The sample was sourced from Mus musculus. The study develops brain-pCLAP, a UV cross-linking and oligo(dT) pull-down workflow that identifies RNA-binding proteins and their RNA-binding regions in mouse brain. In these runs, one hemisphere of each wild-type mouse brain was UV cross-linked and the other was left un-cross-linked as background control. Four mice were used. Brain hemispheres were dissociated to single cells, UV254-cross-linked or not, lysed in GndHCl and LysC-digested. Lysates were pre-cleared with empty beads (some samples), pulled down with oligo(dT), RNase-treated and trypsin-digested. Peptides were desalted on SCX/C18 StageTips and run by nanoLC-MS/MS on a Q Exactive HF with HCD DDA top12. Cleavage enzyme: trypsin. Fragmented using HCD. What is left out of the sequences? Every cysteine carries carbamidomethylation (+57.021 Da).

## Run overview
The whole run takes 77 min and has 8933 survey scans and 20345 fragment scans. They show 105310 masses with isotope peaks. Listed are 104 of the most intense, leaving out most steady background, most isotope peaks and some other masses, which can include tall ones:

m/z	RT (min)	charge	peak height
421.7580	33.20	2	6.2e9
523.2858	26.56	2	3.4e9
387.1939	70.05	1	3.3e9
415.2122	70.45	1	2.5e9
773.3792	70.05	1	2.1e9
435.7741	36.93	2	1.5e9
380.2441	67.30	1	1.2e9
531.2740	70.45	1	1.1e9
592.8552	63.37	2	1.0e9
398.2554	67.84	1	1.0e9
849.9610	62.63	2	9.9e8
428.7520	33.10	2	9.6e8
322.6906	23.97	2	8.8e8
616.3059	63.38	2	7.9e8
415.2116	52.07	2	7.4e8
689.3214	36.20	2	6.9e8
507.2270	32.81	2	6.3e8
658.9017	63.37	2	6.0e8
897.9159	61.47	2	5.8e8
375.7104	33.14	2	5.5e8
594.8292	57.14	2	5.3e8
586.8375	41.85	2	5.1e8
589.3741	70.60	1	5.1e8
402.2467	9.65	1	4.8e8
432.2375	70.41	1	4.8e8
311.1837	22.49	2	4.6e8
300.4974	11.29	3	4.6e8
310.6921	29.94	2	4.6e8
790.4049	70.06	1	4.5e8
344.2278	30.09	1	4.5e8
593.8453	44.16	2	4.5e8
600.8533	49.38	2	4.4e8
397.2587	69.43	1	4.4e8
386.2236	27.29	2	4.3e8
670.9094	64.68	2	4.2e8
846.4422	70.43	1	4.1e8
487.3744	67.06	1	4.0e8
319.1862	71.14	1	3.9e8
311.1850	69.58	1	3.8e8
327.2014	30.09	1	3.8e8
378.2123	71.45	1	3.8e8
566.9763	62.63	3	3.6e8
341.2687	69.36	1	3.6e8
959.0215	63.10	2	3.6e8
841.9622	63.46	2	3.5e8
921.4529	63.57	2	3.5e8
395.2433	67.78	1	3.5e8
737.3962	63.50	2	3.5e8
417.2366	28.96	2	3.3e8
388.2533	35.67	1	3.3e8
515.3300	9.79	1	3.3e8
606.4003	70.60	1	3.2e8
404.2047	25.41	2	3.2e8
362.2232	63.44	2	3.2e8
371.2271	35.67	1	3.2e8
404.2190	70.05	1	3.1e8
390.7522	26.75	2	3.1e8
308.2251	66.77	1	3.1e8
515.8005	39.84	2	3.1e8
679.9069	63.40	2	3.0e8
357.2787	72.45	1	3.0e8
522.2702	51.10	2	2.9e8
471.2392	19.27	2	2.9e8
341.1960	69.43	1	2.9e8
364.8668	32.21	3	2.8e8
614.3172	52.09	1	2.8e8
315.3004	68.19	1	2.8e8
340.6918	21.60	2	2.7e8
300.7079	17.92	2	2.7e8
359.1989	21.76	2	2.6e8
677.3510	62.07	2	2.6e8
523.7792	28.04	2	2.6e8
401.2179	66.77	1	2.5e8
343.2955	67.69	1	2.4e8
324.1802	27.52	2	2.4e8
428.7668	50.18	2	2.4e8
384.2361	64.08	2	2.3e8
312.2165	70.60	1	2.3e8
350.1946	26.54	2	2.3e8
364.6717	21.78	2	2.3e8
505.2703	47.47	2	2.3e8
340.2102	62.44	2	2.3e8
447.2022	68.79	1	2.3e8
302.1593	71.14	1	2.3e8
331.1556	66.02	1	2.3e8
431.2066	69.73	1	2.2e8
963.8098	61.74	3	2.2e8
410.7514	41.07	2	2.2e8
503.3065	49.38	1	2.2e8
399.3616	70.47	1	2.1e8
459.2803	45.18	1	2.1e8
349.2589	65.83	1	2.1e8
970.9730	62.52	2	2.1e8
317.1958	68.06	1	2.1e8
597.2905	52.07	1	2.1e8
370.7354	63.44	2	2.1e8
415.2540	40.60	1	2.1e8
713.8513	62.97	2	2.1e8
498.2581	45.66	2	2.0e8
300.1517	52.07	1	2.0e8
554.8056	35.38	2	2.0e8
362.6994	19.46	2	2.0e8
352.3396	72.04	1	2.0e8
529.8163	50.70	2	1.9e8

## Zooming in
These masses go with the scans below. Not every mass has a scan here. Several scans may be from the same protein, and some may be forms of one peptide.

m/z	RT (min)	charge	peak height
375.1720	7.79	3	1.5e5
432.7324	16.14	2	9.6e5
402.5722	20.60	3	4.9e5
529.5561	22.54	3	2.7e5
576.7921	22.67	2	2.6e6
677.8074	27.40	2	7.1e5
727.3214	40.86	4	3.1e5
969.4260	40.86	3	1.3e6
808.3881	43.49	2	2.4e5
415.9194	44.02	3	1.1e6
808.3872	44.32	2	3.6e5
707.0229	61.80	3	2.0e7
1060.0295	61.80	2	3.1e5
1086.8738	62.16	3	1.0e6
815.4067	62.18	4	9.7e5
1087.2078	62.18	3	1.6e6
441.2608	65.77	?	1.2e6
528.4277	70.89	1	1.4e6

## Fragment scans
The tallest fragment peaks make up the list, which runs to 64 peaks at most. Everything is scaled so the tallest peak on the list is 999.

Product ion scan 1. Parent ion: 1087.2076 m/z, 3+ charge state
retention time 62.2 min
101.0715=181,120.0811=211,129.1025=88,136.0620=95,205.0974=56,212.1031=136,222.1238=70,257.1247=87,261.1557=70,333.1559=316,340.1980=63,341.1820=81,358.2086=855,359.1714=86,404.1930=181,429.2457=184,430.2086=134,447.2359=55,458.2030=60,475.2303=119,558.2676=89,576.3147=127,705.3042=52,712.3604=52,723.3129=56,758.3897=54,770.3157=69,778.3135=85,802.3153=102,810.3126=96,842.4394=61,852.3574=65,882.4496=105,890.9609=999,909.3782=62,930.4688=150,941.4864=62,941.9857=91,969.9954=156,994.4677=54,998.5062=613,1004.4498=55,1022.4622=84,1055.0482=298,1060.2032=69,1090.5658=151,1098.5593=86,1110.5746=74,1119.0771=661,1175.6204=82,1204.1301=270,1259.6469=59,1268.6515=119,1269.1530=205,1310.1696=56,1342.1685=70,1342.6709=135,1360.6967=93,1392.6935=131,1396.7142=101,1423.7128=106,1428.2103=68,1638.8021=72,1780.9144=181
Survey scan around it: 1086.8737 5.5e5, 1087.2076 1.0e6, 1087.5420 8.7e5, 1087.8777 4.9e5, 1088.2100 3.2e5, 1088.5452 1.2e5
Labelled peaks: 261.1557 is y2 +NK, 358.2086 is y3 +P, 429.2457 is y4 +A, 576.3147 is y5 +F, 930.4688 is y9, 1098.5593 is y11 +PA, 758.3897 is y14++ +FNR, 842.4394 is y16++ +PA, 1780.9144 is y17 +P, 890.9609 is y17++, 941.4864 is y18++ +T, 969.9954 is y19++ +G, 998.5062 is y20++ +G, 1055.0482 is y21++ +I, 1090.5658 is y22++ +A, 1119.0771 is y23++ +G, 1175.6204 is y24++ +I, 1204.1301 is y25++ +G, 1268.6515 is y26++ +E, 1392.6935 is y28++ +TM[Oxidation], 1428.2103 is y29++ +A, 205.0974 is b2 +FG, 333.1559 is b3 +Q, 404.1930 is b4 +A, 475.2303 is b5 +A, 723.3129 is b7 +TM[Oxidation], 852.3574 is b8 +E, 909.3782 is b9 +G, 1022.4622 is b10 +I, 129.1025 is y1-H2O, 340.1980 is y3-H2O, 341.1820 is y3-NH3, 882.4496 is y17-NH3++, 1110.5746 is y23-NH3++, 1259.6469 is y26-H2O++, 1360.6967 is y28-CH4SO++, 458.2030 is b5-NH3, 558.2676 is b6-H2O, 705.3042 is b7-H2O, 1004.4498 is b10-H2O, 447.2359 is a5, 994.4677 is a10, 212.1031 is internal PN, 257.1247 is internal GQA, 430.2086 is internal PAFN, 101.0715 is imm(Q), 120.0811 is imm(F), 941.9857 is y18++ iso1, 1269.1530 is y26++ iso1
Peptide call: FGQAATM[Oxidation]EGIGAIGGTPPAFNRPAPGAEFAPNK selected as M+1 (highly likely)

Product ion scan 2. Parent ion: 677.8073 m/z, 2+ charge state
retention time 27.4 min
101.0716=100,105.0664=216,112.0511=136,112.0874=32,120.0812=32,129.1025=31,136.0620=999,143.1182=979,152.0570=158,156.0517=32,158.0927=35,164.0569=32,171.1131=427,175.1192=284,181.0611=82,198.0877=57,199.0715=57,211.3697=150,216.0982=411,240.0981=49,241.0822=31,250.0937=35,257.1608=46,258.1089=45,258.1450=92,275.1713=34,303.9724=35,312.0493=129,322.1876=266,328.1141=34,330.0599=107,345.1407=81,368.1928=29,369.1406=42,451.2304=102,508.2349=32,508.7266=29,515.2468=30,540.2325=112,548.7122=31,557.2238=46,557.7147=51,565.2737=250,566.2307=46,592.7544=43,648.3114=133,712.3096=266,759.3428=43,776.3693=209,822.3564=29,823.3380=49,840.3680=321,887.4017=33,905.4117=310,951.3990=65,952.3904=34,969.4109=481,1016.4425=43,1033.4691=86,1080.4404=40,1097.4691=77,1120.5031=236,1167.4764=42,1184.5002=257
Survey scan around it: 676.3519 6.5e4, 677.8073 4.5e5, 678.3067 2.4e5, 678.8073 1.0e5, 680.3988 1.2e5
Labelled peaks: 175.1192 is y1 +R, 322.1876 is y2 +F, 451.2304 is y3 +E, 565.2737 is y4 +N, 712.3096 is y5 +M[Oxidation], 840.3680 is y6 +Q, 969.4109 is y7 +E, 1097.4691 is y8 +Q, 1184.5002 is y9 +S, 592.7544 is y9++, 171.1131 is b2 +GI, 258.1450 is b3 +S, 515.2468 is b5 +QE, 158.0927 is y1-NH3, 648.3114 is y5-CH4SO, 776.3693 is y6-CH4SO, 822.3564 is y6-H2O, 823.3380 is y6-NH3, 905.4117 is y7-CH4SO, 951.3990 is y7-H2O, 952.3904 is y7-NH3, 1033.4691 is y8-CH4SO, 1080.4404 is y8-NH3, 540.2325 is y8-H2O++, 1120.5031 is y9-CH4SO, 1167.4764 is y9-NH3, 368.1928 is b4-H2O, 143.1182 is a2, 198.0877 is internal SQ-H2O, 216.0982 is internal SQ, 240.0981 is internal QE-H2O, 258.1089 is internal QE, 345.1407 is internal SQE, 101.0716 is imm(Q), 112.0874 is imm(R-NH3), 120.0812 is imm(F)
Peptide call: GISQEQM[Oxidation]NEFR (almost certain)

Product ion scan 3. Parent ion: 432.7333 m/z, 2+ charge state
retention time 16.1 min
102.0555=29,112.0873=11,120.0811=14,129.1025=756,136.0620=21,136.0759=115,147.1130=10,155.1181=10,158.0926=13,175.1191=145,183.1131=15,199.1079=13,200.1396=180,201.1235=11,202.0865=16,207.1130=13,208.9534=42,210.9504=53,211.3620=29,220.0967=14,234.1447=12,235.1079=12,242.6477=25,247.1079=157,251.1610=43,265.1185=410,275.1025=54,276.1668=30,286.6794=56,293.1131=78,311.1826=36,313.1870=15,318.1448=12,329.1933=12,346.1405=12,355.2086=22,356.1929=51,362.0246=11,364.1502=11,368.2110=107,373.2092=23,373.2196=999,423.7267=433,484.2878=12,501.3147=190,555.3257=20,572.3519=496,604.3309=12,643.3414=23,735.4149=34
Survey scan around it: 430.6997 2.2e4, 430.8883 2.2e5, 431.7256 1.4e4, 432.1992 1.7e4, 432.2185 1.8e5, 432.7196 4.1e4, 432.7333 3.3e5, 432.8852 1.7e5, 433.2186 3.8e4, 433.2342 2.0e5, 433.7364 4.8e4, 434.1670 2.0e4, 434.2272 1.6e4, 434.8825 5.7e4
Labelled peaks: 175.1191 is y1 +R, 276.1668 is y2 +T, 373.2196 is y3 +P, 501.3147 is y4 +K, 251.1610 is y4++, 572.3519 is y5 +A, 286.6794 is y5++, 735.4149 is y6 +Y, 368.2110 is y6++, 293.1131 is b2 +EY, 364.1502 is b3 +A, 158.0926 is y1-NH3, 355.2086 is y3-H2O, 356.1929 is y3-NH3, 484.2878 is y4-NH3, 242.6477 is y4-NH3++, 555.3257 is y5-NH3, 275.1025 is b2-H2O, 346.1405 is b3-H2O, 102.0555 is a1, 265.1185 is a2, 423.7267 is p-H2O++, 199.1079 is internal PT, 200.1396 is internal AK, 207.1130 is internal YA-CO, 235.1079 is internal YA, 112.0873 is imm(R-NH3), 136.0759 is imm(Y)
Peptide call: EYAKPTR (almost certain)

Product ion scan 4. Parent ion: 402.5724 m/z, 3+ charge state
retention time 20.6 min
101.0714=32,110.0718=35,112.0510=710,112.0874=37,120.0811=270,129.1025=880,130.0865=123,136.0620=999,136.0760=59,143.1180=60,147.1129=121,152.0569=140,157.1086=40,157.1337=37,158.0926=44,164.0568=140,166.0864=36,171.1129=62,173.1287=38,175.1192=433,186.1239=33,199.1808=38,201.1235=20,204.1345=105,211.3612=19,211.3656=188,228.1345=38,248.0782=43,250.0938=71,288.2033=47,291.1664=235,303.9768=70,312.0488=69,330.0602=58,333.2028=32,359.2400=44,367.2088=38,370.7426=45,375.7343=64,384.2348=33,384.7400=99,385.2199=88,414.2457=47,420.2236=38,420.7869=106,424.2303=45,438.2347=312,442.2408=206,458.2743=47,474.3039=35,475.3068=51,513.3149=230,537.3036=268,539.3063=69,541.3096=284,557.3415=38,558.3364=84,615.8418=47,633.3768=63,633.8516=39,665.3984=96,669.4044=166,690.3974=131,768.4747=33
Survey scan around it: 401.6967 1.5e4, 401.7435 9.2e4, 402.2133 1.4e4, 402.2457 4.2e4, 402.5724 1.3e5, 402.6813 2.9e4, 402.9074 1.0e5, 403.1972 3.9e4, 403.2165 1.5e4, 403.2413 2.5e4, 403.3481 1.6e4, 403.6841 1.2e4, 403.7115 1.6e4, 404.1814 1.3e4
Labelled peaks: 147.1129 is y1 +K, 204.1345 is y2 +G, 291.1664 is y3 +S, 438.2347 is y4 +F, 537.3036 is y5 +V, 665.3984 is y6 +K, 333.2028 is y6++, 442.2408 is b4, 541.3096 is b5 +V, 669.4044 is b6 +K, 768.4747 is b7 +V, 384.7400 is b7++, 458.2743 is b8++ +F, 129.1025 is y1-H2O, 130.0865 is y1-NH3, 186.1239 is y2-H2O, 420.2236 is y4-H2O, 424.2303 is b4-H2O, 375.7343 is b7-H2O++, 414.2457 is a4, 513.3149 is a5, 474.3039 is internal VKVF, 112.0874 is imm(R-NH3), 120.0811 is imm(F)
Peptide call: RPTSVKVFSGK (almost certain)

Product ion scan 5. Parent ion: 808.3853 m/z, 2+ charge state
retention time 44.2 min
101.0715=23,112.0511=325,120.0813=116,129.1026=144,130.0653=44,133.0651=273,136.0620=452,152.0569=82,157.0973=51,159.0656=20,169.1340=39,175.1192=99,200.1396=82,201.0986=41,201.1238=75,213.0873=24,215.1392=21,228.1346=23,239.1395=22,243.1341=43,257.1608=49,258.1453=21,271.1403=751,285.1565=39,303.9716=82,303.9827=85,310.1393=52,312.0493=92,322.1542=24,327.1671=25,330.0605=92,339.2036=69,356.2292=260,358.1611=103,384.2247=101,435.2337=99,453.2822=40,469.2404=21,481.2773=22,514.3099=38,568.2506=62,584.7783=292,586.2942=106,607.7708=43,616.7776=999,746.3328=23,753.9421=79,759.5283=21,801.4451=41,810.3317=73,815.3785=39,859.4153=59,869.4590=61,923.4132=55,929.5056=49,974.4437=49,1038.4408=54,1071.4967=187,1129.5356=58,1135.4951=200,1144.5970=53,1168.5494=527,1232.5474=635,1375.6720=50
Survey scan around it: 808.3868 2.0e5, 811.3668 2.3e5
Labelled peaks: 175.1192 is y1 +R, 322.1542 is y2 +M[Oxidation], 810.3317 is y6, 923.4132 is y7 +I, 1038.4408 is y8 +D, 1135.4951 is y9 +P, 568.2506 is y9++, 1232.5474 is y10 +P, 616.7776 is y10++, 157.0973 is b2 +VG, 271.1403 is b3 +N, 384.2247 is b4 +L, 481.2773 is b5 +P, 746.3328 is y6-CH4SO, 859.4153 is y7-CH4SO, 974.4437 is y8-CH4SO, 1071.4967 is y9-CH4SO, 1168.5494 is y10-CH4SO, 584.7783 is y10-CH4SO++, 607.7708 is y10-H2O++, 129.1026 is a2, 356.2292 is a4, 453.2822 is a5, 200.1396 is internal NL-CO, 213.0873 is internal PD, 215.1392 is internal IT, 228.1346 is internal NL, 285.1565 is internal GNL, 310.1393 is internal PPD
Peptide call: VGNLPPDITEEEM[Oxidation]R (almost certain)

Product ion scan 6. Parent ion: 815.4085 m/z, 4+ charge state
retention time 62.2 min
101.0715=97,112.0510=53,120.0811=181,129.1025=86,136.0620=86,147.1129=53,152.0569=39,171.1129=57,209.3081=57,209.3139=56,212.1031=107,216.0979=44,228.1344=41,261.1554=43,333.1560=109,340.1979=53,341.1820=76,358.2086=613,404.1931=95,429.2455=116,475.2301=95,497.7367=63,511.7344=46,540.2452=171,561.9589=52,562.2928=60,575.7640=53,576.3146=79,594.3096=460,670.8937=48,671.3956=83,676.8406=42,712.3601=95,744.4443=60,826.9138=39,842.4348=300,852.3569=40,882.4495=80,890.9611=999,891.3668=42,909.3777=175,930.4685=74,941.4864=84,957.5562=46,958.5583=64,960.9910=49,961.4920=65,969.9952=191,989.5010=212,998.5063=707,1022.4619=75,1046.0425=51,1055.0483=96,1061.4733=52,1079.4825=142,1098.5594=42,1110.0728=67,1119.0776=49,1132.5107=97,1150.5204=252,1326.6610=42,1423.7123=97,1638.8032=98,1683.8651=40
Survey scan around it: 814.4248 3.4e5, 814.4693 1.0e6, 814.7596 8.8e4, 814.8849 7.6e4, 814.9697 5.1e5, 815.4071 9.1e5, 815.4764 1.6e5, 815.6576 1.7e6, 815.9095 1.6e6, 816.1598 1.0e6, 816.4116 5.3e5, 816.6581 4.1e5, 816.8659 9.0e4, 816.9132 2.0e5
Labelled peaks: 147.1129 is y1 +K, 261.1554 is y2 +N, 358.2086 is y3 +P, 429.2455 is y4 +A, 576.3146 is y5 +F, 930.4685 is y9, 1098.5594 is y11 +PA, 1683.8651 is y16, 842.4348 is y16++, 561.9589 is y16+++, 890.9611 is y17++ +P, 594.3096 is y17+++, 941.4864 is y18++ +T, 969.9952 is y19++ +G, 998.5063 is y20++ +G, 1055.0483 is y21++ +I, 1119.0776 is y23++ +GA, 333.1560 is b3 +FGQ, 404.1931 is b4 +A, 475.2301 is b5 +A, 852.3569 is b8 +TM[Oxidation]E, 909.3777 is b9 +G, 1022.4619 is b10 +I, 1079.4825 is b11 +G, 1150.5204 is b12 +A, 129.1025 is y1-H2O, 340.1979 is y3-H2O, 341.1820 is y3-NH3, 882.4495 is y17-NH3++, 960.9910 is y19-H2O++, 989.5010 is y20-H2O++, 1046.0425 is y21-H2O++, 1110.0728 is y23-H2O++, 891.3668 is b9-H2O, 1061.4733 is b11-H2O, 1132.5107 is b12-H2O, 171.1129 is internal GI, 212.1031 is internal PN, 216.0979 is internal GGT, 228.1344 is internal GIG, 101.0715 is imm(Q), 120.0811 is imm(F), 562.2928 is y16+++ iso1, 961.4920 is y19-H2O++ iso1
Peptide call: FGQAATM[Oxidation]EGIGAIGGTPPAFNRPAPGAEFAPNK (almost certain)

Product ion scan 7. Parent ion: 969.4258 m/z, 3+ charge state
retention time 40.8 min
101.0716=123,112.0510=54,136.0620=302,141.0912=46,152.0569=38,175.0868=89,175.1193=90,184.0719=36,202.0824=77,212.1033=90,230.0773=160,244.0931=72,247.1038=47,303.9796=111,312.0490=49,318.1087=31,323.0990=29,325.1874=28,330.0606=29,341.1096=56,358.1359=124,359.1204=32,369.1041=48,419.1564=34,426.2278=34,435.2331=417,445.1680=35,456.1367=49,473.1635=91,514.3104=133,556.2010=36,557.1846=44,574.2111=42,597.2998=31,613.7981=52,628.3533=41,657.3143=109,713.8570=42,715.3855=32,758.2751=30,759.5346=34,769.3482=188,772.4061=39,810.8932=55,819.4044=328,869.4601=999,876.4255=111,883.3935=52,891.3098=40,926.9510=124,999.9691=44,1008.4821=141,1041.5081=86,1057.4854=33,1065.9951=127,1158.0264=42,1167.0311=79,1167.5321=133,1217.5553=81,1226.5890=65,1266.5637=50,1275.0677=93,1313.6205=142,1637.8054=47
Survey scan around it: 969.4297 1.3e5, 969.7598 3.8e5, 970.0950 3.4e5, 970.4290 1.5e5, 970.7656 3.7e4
Labelled peaks: 175.1193 is y1 +R, 514.3104 is y4 +PNK, 628.3533 is y5 +N, 715.3855 is y6 +S, 772.4061 is y7 +G, 869.4601 is y8 +P, 435.2331 is y8++, 1041.5081 is y10 +GD, 1226.5890 is y12 +GQ, 613.7981 is y12++, 1313.6205 is y13 +S, 657.3143 is y13++, 713.8570 is y14++ +L, 1637.8054 is y16 +PN, 819.4044 is y16++, 876.4255 is y17++ +N, 926.9510 is y18++ +T, 1008.4821 is y19++ +Y, 1065.9951 is y20++ +D, 1167.0311 is y21++ +W[Oxidation], 1217.5553 is y22++ +T, 1275.0677 is y23++ +D, 230.0773 is b2 +ND, 358.1359 is b3 +Q, 473.1635 is b4 +D, 574.2111 is b5 +T, 891.3098 is b7 +W[Oxidation]D, 426.2278 is y8-H2O++, 810.8932 is y16-NH3++, 999.9691 is y19-NH3++, 1057.4854 is y20-NH3++, 1158.0264 is y21-H2O++, 1266.5637 is y23-NH3++, 341.1096 is b3-NH3, 456.1367 is b4-NH3, 556.2010 is b5-H2O, 557.1846 is b5-NH3, 758.2751 is b6-H2O, 202.0824 is a2, 445.1680 is a4, 212.1033 is internal NP, 244.0931 is internal DQ, 318.1087 is internal W[Oxidation]D, 325.1874 is internal PNL, 359.1204 is internal DQD, 419.1564 is internal DTW[Oxidation], 597.2998 is internal PNLSGQ, 101.0716 is imm(Q), 1167.5321 is y21++ iso1
Peptide call: NDQDTW[Oxidation]DYTNPNLSGQGDPGSNPNKR (highly likely)

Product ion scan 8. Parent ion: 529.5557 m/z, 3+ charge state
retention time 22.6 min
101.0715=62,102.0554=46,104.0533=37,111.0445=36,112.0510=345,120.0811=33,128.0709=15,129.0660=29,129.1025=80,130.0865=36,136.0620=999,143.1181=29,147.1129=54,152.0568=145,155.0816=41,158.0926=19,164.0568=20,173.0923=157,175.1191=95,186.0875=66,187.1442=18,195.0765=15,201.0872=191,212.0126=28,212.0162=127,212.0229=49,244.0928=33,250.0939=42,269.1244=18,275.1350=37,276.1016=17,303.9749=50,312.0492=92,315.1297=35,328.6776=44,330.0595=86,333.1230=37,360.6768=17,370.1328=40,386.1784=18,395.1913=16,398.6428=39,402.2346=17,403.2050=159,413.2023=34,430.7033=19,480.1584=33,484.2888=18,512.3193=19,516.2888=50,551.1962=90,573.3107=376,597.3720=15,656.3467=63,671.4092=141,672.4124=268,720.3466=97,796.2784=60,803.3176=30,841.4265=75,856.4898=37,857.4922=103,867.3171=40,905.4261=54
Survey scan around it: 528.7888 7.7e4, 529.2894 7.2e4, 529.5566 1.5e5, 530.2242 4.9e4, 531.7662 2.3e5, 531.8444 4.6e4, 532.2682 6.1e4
Labelled peaks: 175.1191 is y1 +R, 403.2050 is y3 +NN, 516.2888 is y4 +I, 573.3107 is y5 +G, 720.3466 is y6 +M[Oxidation], 360.6768 is y6++, 905.4261 is y9 +GGA, 480.1584 is b4, 551.1962 is b5 +A, 796.2784 is b8 +MGG, 867.3171 is b9 +A, 158.0926 is y1-NH3, 386.1784 is y3-NH3, 656.3467 is y6-CH4SO, 328.6776 is y6-CH4SO++, 841.4265 is y9-CH4SO, 186.0875 is internal GGA, 276.1016 is internal GAM[Oxidation], 333.1230 is internal GGAM[Oxidation], 101.0715 is imm(Q), 104.0533 is imm(M)
Peptide call: MGQM[Dioxidation]AMGGAM[Oxidation]GINNR (about even); M[Dioxidation]GQMAMGGAM[Oxidation]GINNR (less likely)

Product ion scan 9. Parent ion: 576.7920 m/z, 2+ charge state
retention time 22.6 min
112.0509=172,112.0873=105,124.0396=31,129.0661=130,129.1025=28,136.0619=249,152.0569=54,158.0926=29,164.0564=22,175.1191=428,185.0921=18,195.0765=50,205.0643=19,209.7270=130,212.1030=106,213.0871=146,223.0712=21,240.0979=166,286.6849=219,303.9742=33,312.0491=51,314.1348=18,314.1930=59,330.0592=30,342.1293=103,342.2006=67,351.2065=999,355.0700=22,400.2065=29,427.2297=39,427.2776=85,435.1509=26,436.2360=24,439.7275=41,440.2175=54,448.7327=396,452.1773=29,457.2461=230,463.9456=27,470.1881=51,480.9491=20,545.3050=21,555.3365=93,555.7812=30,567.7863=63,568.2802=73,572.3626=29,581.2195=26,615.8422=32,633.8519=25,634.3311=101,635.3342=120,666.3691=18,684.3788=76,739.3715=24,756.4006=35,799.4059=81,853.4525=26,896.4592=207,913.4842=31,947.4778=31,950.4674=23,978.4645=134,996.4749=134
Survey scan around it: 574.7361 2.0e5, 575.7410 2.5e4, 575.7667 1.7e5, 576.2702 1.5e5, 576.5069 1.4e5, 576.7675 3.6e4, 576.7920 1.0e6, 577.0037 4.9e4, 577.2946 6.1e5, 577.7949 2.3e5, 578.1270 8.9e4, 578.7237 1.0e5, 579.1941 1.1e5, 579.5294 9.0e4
Labelled peaks: 175.1191 is y1 +R, 572.3626 is y4 +QLR, 286.6849 is y4++, 351.2065 is y5++ +E, 913.4842 is y7 +PD, 457.2461 is y7++, 240.0979 is b2 +[Gln->pyro-Glu]-QQ, 452.1773 is b4 +PD, 581.2195 is b5 +E, 978.4645 is b8 +QLR, 158.0926 is y1-NH3, 314.1930 is y2-NH3, 427.2776 is y3-NH3, 555.3365 is y4-NH3, 684.3788 is y5-NH3, 342.2006 is y5-H2O++, 799.4059 is y6-NH3, 400.2065 is y6-NH3++, 896.4592 is y7-NH3, 448.7327 is y7-NH3++, 223.0712 is b2-NH3, 435.1509 is b4-NH3, 212.1030 is a2, 950.4674 is a8, 567.7863 is p-H2O++, 568.2802 is p-NH3++, 185.0921 is internal PD-CO, 213.0871 is internal PD, 342.1293 is internal PDE, 470.1881 is internal QPDE, 739.3715 is internal PDEQLR, 112.0873 is imm(R-NH3)
Peptide call: [Gln->pyro-Glu]-QQPDEQLRR (almost certain)

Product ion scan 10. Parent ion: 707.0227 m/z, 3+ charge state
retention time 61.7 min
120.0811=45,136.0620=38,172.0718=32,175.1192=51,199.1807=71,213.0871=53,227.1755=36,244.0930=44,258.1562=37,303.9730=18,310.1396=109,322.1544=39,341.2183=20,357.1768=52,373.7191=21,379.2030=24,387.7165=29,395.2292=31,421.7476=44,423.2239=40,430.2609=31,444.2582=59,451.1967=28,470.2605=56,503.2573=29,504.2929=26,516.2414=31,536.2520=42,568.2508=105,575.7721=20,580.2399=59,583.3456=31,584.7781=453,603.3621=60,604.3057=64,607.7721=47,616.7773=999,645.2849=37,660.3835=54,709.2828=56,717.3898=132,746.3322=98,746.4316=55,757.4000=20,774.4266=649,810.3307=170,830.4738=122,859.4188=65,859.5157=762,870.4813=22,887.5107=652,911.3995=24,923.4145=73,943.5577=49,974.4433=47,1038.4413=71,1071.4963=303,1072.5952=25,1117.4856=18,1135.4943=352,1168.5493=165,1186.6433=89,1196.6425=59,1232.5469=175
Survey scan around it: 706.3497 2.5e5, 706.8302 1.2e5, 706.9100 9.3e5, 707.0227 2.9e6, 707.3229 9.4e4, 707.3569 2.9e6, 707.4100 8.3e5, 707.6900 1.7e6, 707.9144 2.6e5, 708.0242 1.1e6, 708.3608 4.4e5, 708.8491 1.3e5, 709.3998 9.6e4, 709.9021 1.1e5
Against scan 5, the neutral mass is about 503.29 Da heavier. Shared peaks include scan 5's y2, y6, y7, y8, y9, y9++, y10 and y10++. Moved by the same mass: that scan's b2 to 660.3835 (b6 here), b3 to 774.4266 (b7 here), b4 to 887.5107 (b8 here).
Labelled peaks: 175.1192 is y1 +R, 322.1544 is y2 +M[Oxidation], 451.1967 is y3 +E, 580.2399 is y4 +E, 709.2828 is y5 +E, 810.3307 is y6 +T, 923.4145 is y7 +I, 1038.4413 is y8 +D, 1135.4943 is y9 +P, 568.2508 is y9++, 1232.5469 is y10 +P, 616.7773 is y10++, 504.2929 is b4, 603.3621 is b5 +V, 660.3835 is b6 +G, 774.4266 is b7 +N, 387.7165 is b7++, 887.5107 is b8 +L, 444.2582 is b8++, 1196.6425 is b11 +PPD, 258.1562 is y2-CH4SO, 516.2414 is y4-CH4SO, 645.2849 is y5-CH4SO, 746.3322 is y6-CH4SO, 859.4188 is y7-CH4SO, 974.4433 is y8-CH4SO, 1071.4963 is y9-CH4SO, 1117.4856 is y9-H2O, 536.2520 is y9-CH4SO++, 1168.5493 is y10-CH4SO, 584.7781 is y10-CH4SO++, 607.7721 is y10-H2O++, 757.4000 is b7-NH3, 379.2030 is b7-NH3++, 870.4813 is b8-NH3, 746.4316 is a7, 859.5157 is a8, 172.0718 is internal GN, 213.0871 is internal PD, 310.1396 is internal PPD, 423.2239 is internal LPPD, 120.0811 is imm(F)
Peptide call: SRLFVGNLPPDITEEEM[Oxidation]R (almost certain)
Probably co-isolated: IINELILTAQER, 2+, precursor 706.91. Ions: 227.1755 is b2, 341.2183 is b3, 470.2605 is b4, 503.2573 is y4, 583.3456 is b5, 604.3057 is y5, 717.3898 is y6, 830.4738 is y7, 943.5577 is y8, 1072.5952 is y9, 1186.6433 is y10

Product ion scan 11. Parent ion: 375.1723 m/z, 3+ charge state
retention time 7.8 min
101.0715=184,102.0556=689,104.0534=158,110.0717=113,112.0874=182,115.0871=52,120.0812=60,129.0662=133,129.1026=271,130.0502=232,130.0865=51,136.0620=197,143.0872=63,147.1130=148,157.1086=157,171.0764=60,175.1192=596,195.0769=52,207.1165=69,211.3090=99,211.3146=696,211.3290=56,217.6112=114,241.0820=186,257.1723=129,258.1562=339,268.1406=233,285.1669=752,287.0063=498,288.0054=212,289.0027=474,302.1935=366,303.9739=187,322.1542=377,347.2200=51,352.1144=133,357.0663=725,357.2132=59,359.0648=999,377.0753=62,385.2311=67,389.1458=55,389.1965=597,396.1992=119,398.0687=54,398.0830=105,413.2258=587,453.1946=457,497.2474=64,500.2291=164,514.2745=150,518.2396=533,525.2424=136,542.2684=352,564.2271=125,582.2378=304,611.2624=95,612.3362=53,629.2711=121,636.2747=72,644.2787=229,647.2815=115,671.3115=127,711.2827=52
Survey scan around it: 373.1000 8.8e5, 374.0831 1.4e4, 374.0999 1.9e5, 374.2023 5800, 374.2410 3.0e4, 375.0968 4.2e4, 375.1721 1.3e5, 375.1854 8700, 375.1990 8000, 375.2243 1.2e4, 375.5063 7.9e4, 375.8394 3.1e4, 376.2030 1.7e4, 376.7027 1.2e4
Labelled peaks: 175.1192 is y1 +R, 322.1542 is y2 +M[Oxidation], 453.1946 is y3 +M, 582.2378 is y4 +E, 711.2827 is y5 +E, 285.1669 is b2 +RQ, 143.0872 is b2++, 413.2258 is b3 +Q, 207.1165 is b3++, 542.2684 is b4 +E, 671.3115 is b5 +E, 157.1086 is y1-H2O, 258.1562 is y2-CH4SO, 389.1965 is y3-CH4SO, 518.2396 is y4-CH4SO, 564.2271 is y4-H2O, 647.2815 is y5-CH4SO, 268.1406 is b2-NH3, 396.1992 is b3-NH3, 525.2424 is b4-NH3, 257.1723 is a2, 385.2311 is a3, 514.2745 is a4, 101.0715 is imm(Q), 102.0556 is imm(E), 104.0534 is imm(M), 112.0874 is imm(R-NH3)
Peptide call: RQQEEMM[Oxidation]R (more likely than not); RQQEEM[Oxidation]MR (less likely)

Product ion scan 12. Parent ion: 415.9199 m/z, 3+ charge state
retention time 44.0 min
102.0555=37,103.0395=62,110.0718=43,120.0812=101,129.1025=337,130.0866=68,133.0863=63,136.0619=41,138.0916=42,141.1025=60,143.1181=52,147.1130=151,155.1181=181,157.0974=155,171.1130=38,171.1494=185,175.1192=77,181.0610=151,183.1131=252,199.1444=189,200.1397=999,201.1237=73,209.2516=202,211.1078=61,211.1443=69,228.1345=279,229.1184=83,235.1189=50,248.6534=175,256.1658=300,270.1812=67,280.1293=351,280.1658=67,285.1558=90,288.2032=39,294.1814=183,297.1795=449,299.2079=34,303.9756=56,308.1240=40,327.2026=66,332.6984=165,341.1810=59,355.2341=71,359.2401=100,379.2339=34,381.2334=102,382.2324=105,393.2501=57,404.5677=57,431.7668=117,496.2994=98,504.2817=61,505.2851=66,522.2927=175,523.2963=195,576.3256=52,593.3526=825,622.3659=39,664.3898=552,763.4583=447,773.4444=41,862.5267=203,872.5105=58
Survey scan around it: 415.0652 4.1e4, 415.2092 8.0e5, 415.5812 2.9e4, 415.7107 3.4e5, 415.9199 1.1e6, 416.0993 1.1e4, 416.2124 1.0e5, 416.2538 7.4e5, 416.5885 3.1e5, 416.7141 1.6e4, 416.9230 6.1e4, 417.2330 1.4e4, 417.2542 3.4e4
Labelled peaks: 175.1192 is y1 +R, 288.2032 is y2 +L, 359.2401 is y3 +A, 496.2994 is y4 +H, 248.6534 is y4++, 593.3526 is y5 +P, 297.1795 is y5++, 664.3898 is y6 +A, 332.6984 is y6++, 763.4583 is y7 +V, 382.2324 is y7++, 862.5267 is y8 +V, 431.7668 is y8++, 228.1345 is b2 +NL, 285.1558 is b3 +G, 576.3256 is y5-NH3, 211.1078 is b2-NH3, 200.1397 is a2, 129.1025 is internal GV-CO, 143.1181 is internal LG-CO, 157.0974 is internal GV, 171.1130 is internal LG, 171.1494 is internal VV-CO, 199.1444 is internal VV, 235.1189 is internal PH, 256.1658 is internal GVV, 270.1812 is internal LGV, 355.2341 is internal GVVV, 110.0718 is imm(H)
Peptide call: NLGVVVAPHALR (almost certain)

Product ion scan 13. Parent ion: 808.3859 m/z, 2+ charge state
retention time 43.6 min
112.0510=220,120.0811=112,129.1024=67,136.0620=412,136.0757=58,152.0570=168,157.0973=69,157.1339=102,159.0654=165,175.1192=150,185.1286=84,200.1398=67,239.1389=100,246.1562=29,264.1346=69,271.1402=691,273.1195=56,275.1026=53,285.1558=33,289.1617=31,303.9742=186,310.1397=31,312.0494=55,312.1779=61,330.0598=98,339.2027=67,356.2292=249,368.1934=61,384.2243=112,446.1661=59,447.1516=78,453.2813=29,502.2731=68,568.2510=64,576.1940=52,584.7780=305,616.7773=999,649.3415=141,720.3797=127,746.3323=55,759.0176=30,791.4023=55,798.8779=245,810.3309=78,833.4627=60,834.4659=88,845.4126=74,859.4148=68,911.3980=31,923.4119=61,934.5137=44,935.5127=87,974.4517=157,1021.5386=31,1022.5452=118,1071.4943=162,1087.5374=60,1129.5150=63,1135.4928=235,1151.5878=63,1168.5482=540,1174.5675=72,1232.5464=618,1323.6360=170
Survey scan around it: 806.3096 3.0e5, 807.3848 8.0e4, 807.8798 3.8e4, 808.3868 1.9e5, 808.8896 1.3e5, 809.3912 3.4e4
Same precursor as scan 5. Recurring here: that scan's b4, y1, y6, y7, y9, y9++, y10 and y10++.
Labelled peaks: 175.1192 is y1 +R, 810.3309 is y6, 923.4119 is y7 +I, 1135.4928 is y9 +PD, 568.2510 is y9++, 1232.5464 is y10 +P, 616.7773 is y10++, 157.0973 is b2 +VG, 271.1402 is b3 +N, 384.2243 is b4 +L, 746.3323 is y6-CH4SO, 859.4148 is y7-CH4SO, 1071.4943 is y9-CH4SO, 1168.5482 is y10-CH4SO, 584.7780 is y10-CH4SO++, 129.1024 is a2, 356.2292 is a4, 285.1558 is internal GNL, 310.1397 is internal PPD
Peptide call: VGNLPPDITEEEM[Oxidation]R (almost certain)

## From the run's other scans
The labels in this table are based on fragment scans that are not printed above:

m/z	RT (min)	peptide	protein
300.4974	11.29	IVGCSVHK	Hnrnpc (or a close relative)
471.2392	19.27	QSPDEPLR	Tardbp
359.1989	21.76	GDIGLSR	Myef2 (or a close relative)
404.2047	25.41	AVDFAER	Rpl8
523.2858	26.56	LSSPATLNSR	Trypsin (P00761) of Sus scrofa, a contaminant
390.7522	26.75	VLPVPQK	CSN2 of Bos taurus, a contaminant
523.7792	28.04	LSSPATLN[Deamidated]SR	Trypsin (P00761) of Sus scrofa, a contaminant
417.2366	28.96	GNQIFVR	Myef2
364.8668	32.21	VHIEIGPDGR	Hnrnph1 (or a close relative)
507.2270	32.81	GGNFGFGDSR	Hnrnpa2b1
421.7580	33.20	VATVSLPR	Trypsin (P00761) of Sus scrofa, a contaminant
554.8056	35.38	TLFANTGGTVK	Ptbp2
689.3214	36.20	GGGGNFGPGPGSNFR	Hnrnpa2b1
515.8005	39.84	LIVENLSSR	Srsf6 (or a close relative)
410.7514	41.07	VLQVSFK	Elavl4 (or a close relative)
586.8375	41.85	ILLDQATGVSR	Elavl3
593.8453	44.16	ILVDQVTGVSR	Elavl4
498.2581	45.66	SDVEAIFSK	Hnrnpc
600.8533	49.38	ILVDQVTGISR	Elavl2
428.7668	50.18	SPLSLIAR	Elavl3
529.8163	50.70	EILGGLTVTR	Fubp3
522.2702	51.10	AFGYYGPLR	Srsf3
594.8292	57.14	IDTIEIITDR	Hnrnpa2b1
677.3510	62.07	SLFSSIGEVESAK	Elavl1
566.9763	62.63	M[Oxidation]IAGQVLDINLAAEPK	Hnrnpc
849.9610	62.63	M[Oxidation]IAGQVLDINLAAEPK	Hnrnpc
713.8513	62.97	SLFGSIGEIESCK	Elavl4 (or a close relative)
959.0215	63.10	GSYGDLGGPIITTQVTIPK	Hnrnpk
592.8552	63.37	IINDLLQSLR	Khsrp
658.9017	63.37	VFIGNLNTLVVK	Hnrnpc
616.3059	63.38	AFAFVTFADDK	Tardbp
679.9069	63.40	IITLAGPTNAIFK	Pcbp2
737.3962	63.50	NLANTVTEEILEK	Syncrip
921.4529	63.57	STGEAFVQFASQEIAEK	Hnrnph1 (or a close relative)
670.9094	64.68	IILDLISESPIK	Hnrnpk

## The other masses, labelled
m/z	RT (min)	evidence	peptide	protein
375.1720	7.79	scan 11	RQQEEMM[Oxidation]R (site uncertain)	Nono
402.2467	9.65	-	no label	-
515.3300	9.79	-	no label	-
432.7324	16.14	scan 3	EYAKPTR	Hnrnpl
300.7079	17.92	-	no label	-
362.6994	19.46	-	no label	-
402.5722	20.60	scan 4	RPTSVKVFSGK	Hnrnpl
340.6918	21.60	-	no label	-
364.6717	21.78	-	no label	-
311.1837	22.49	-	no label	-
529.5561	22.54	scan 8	MGQM[Dioxidation]AMGGAM[Oxidation]GINNR (site uncertain)	Nono
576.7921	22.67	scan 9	[Gln->pyro-Glu]-QQPDEQLRR	Hnrnpl
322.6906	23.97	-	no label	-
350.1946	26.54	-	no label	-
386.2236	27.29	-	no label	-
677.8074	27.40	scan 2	GISQEQM[Oxidation]NEFR	Actn1
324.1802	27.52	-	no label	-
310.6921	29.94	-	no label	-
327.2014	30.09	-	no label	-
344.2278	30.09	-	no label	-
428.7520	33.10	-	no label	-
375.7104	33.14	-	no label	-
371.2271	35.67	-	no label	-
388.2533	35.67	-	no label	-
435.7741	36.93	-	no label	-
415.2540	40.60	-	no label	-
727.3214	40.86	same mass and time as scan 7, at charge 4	NDQDTW[Oxidation]DYTNPNLSGQGDPGSNPNKR	Hnrnpl
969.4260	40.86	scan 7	NDQDTW[Oxidation]DYTNPNLSGQGDPGSNPNKR	Hnrnpl
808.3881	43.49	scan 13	VGNLPPDITEEEM[Oxidation]R	Nono
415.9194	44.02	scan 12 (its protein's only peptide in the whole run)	NLGVVVAPHALR	Mrpl9 (rests on one peptide)
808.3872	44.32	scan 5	VGNLPPDITEEEM[Oxidation]R	Nono
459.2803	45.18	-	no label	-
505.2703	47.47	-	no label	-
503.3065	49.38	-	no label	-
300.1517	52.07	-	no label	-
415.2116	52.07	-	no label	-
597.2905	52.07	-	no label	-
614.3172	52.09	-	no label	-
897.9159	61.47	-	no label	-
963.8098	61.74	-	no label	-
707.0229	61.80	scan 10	SRLFVGNLPPDITEEEM[Oxidation]R	Nono
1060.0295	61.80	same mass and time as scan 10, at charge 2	SRLFVGNLPPDITEEEM[Oxidation]R	Nono
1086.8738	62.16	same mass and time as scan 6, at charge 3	FGQAATM[Oxidation]EGIGAIGGTPPAFNRPAPGAEFAPNK	Nono
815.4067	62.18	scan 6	FGQAATM[Oxidation]EGIGAIGGTPPAFNRPAPGAEFAPNK	Nono
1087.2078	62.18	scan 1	FGQAATM[Oxidation]EGIGAIGGTPPAFNRPAPGAEFAPNK selected as M+1	Nono
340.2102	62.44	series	likely an ethoxylated polymer, one of a series 44.026 Da apart in neutral mass	-
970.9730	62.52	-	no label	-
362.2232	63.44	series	likely an ethoxylated polymer, one of a series 44.026 Da apart in neutral mass	-
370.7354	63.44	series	likely an ethoxylated polymer, one of a series 44.026 Da apart in neutral mass	-
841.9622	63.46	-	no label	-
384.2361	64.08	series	likely an ethoxylated polymer, one of a series 44.026 Da apart in neutral mass	-
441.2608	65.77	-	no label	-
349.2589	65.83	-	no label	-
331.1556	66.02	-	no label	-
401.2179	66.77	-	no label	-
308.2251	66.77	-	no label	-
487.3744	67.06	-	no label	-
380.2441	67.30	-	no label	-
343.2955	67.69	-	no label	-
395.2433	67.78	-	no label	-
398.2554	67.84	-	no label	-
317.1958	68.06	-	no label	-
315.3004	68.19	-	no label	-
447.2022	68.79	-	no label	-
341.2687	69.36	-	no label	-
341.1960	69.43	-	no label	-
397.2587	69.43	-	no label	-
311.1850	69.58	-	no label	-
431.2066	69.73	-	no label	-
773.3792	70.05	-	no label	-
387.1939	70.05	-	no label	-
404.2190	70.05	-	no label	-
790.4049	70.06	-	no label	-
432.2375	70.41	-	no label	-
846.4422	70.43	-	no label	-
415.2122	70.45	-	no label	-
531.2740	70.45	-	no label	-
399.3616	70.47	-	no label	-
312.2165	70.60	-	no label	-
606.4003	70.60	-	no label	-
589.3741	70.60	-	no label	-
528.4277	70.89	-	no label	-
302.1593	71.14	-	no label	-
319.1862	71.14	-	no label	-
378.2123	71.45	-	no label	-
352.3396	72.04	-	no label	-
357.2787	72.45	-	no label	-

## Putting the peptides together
- Scans 1, 5, 6, 8, 10, 11 and 13: 5 peptides of Non-POU domain-containing octamer-binding protein (Nono, Q99K48). These scans cover residues 76-93, 359-366, 386-400 and 437-469 of its 473 residues.
- Scans 3, 4, 7 and 9: 4 peptides of Heterogeneous nuclear ribonucleoprotein L (Hnrnpl, Q8R081). These scans cover residues 20-28, 263-269, 275-300 and 525-535 of its 586 residues.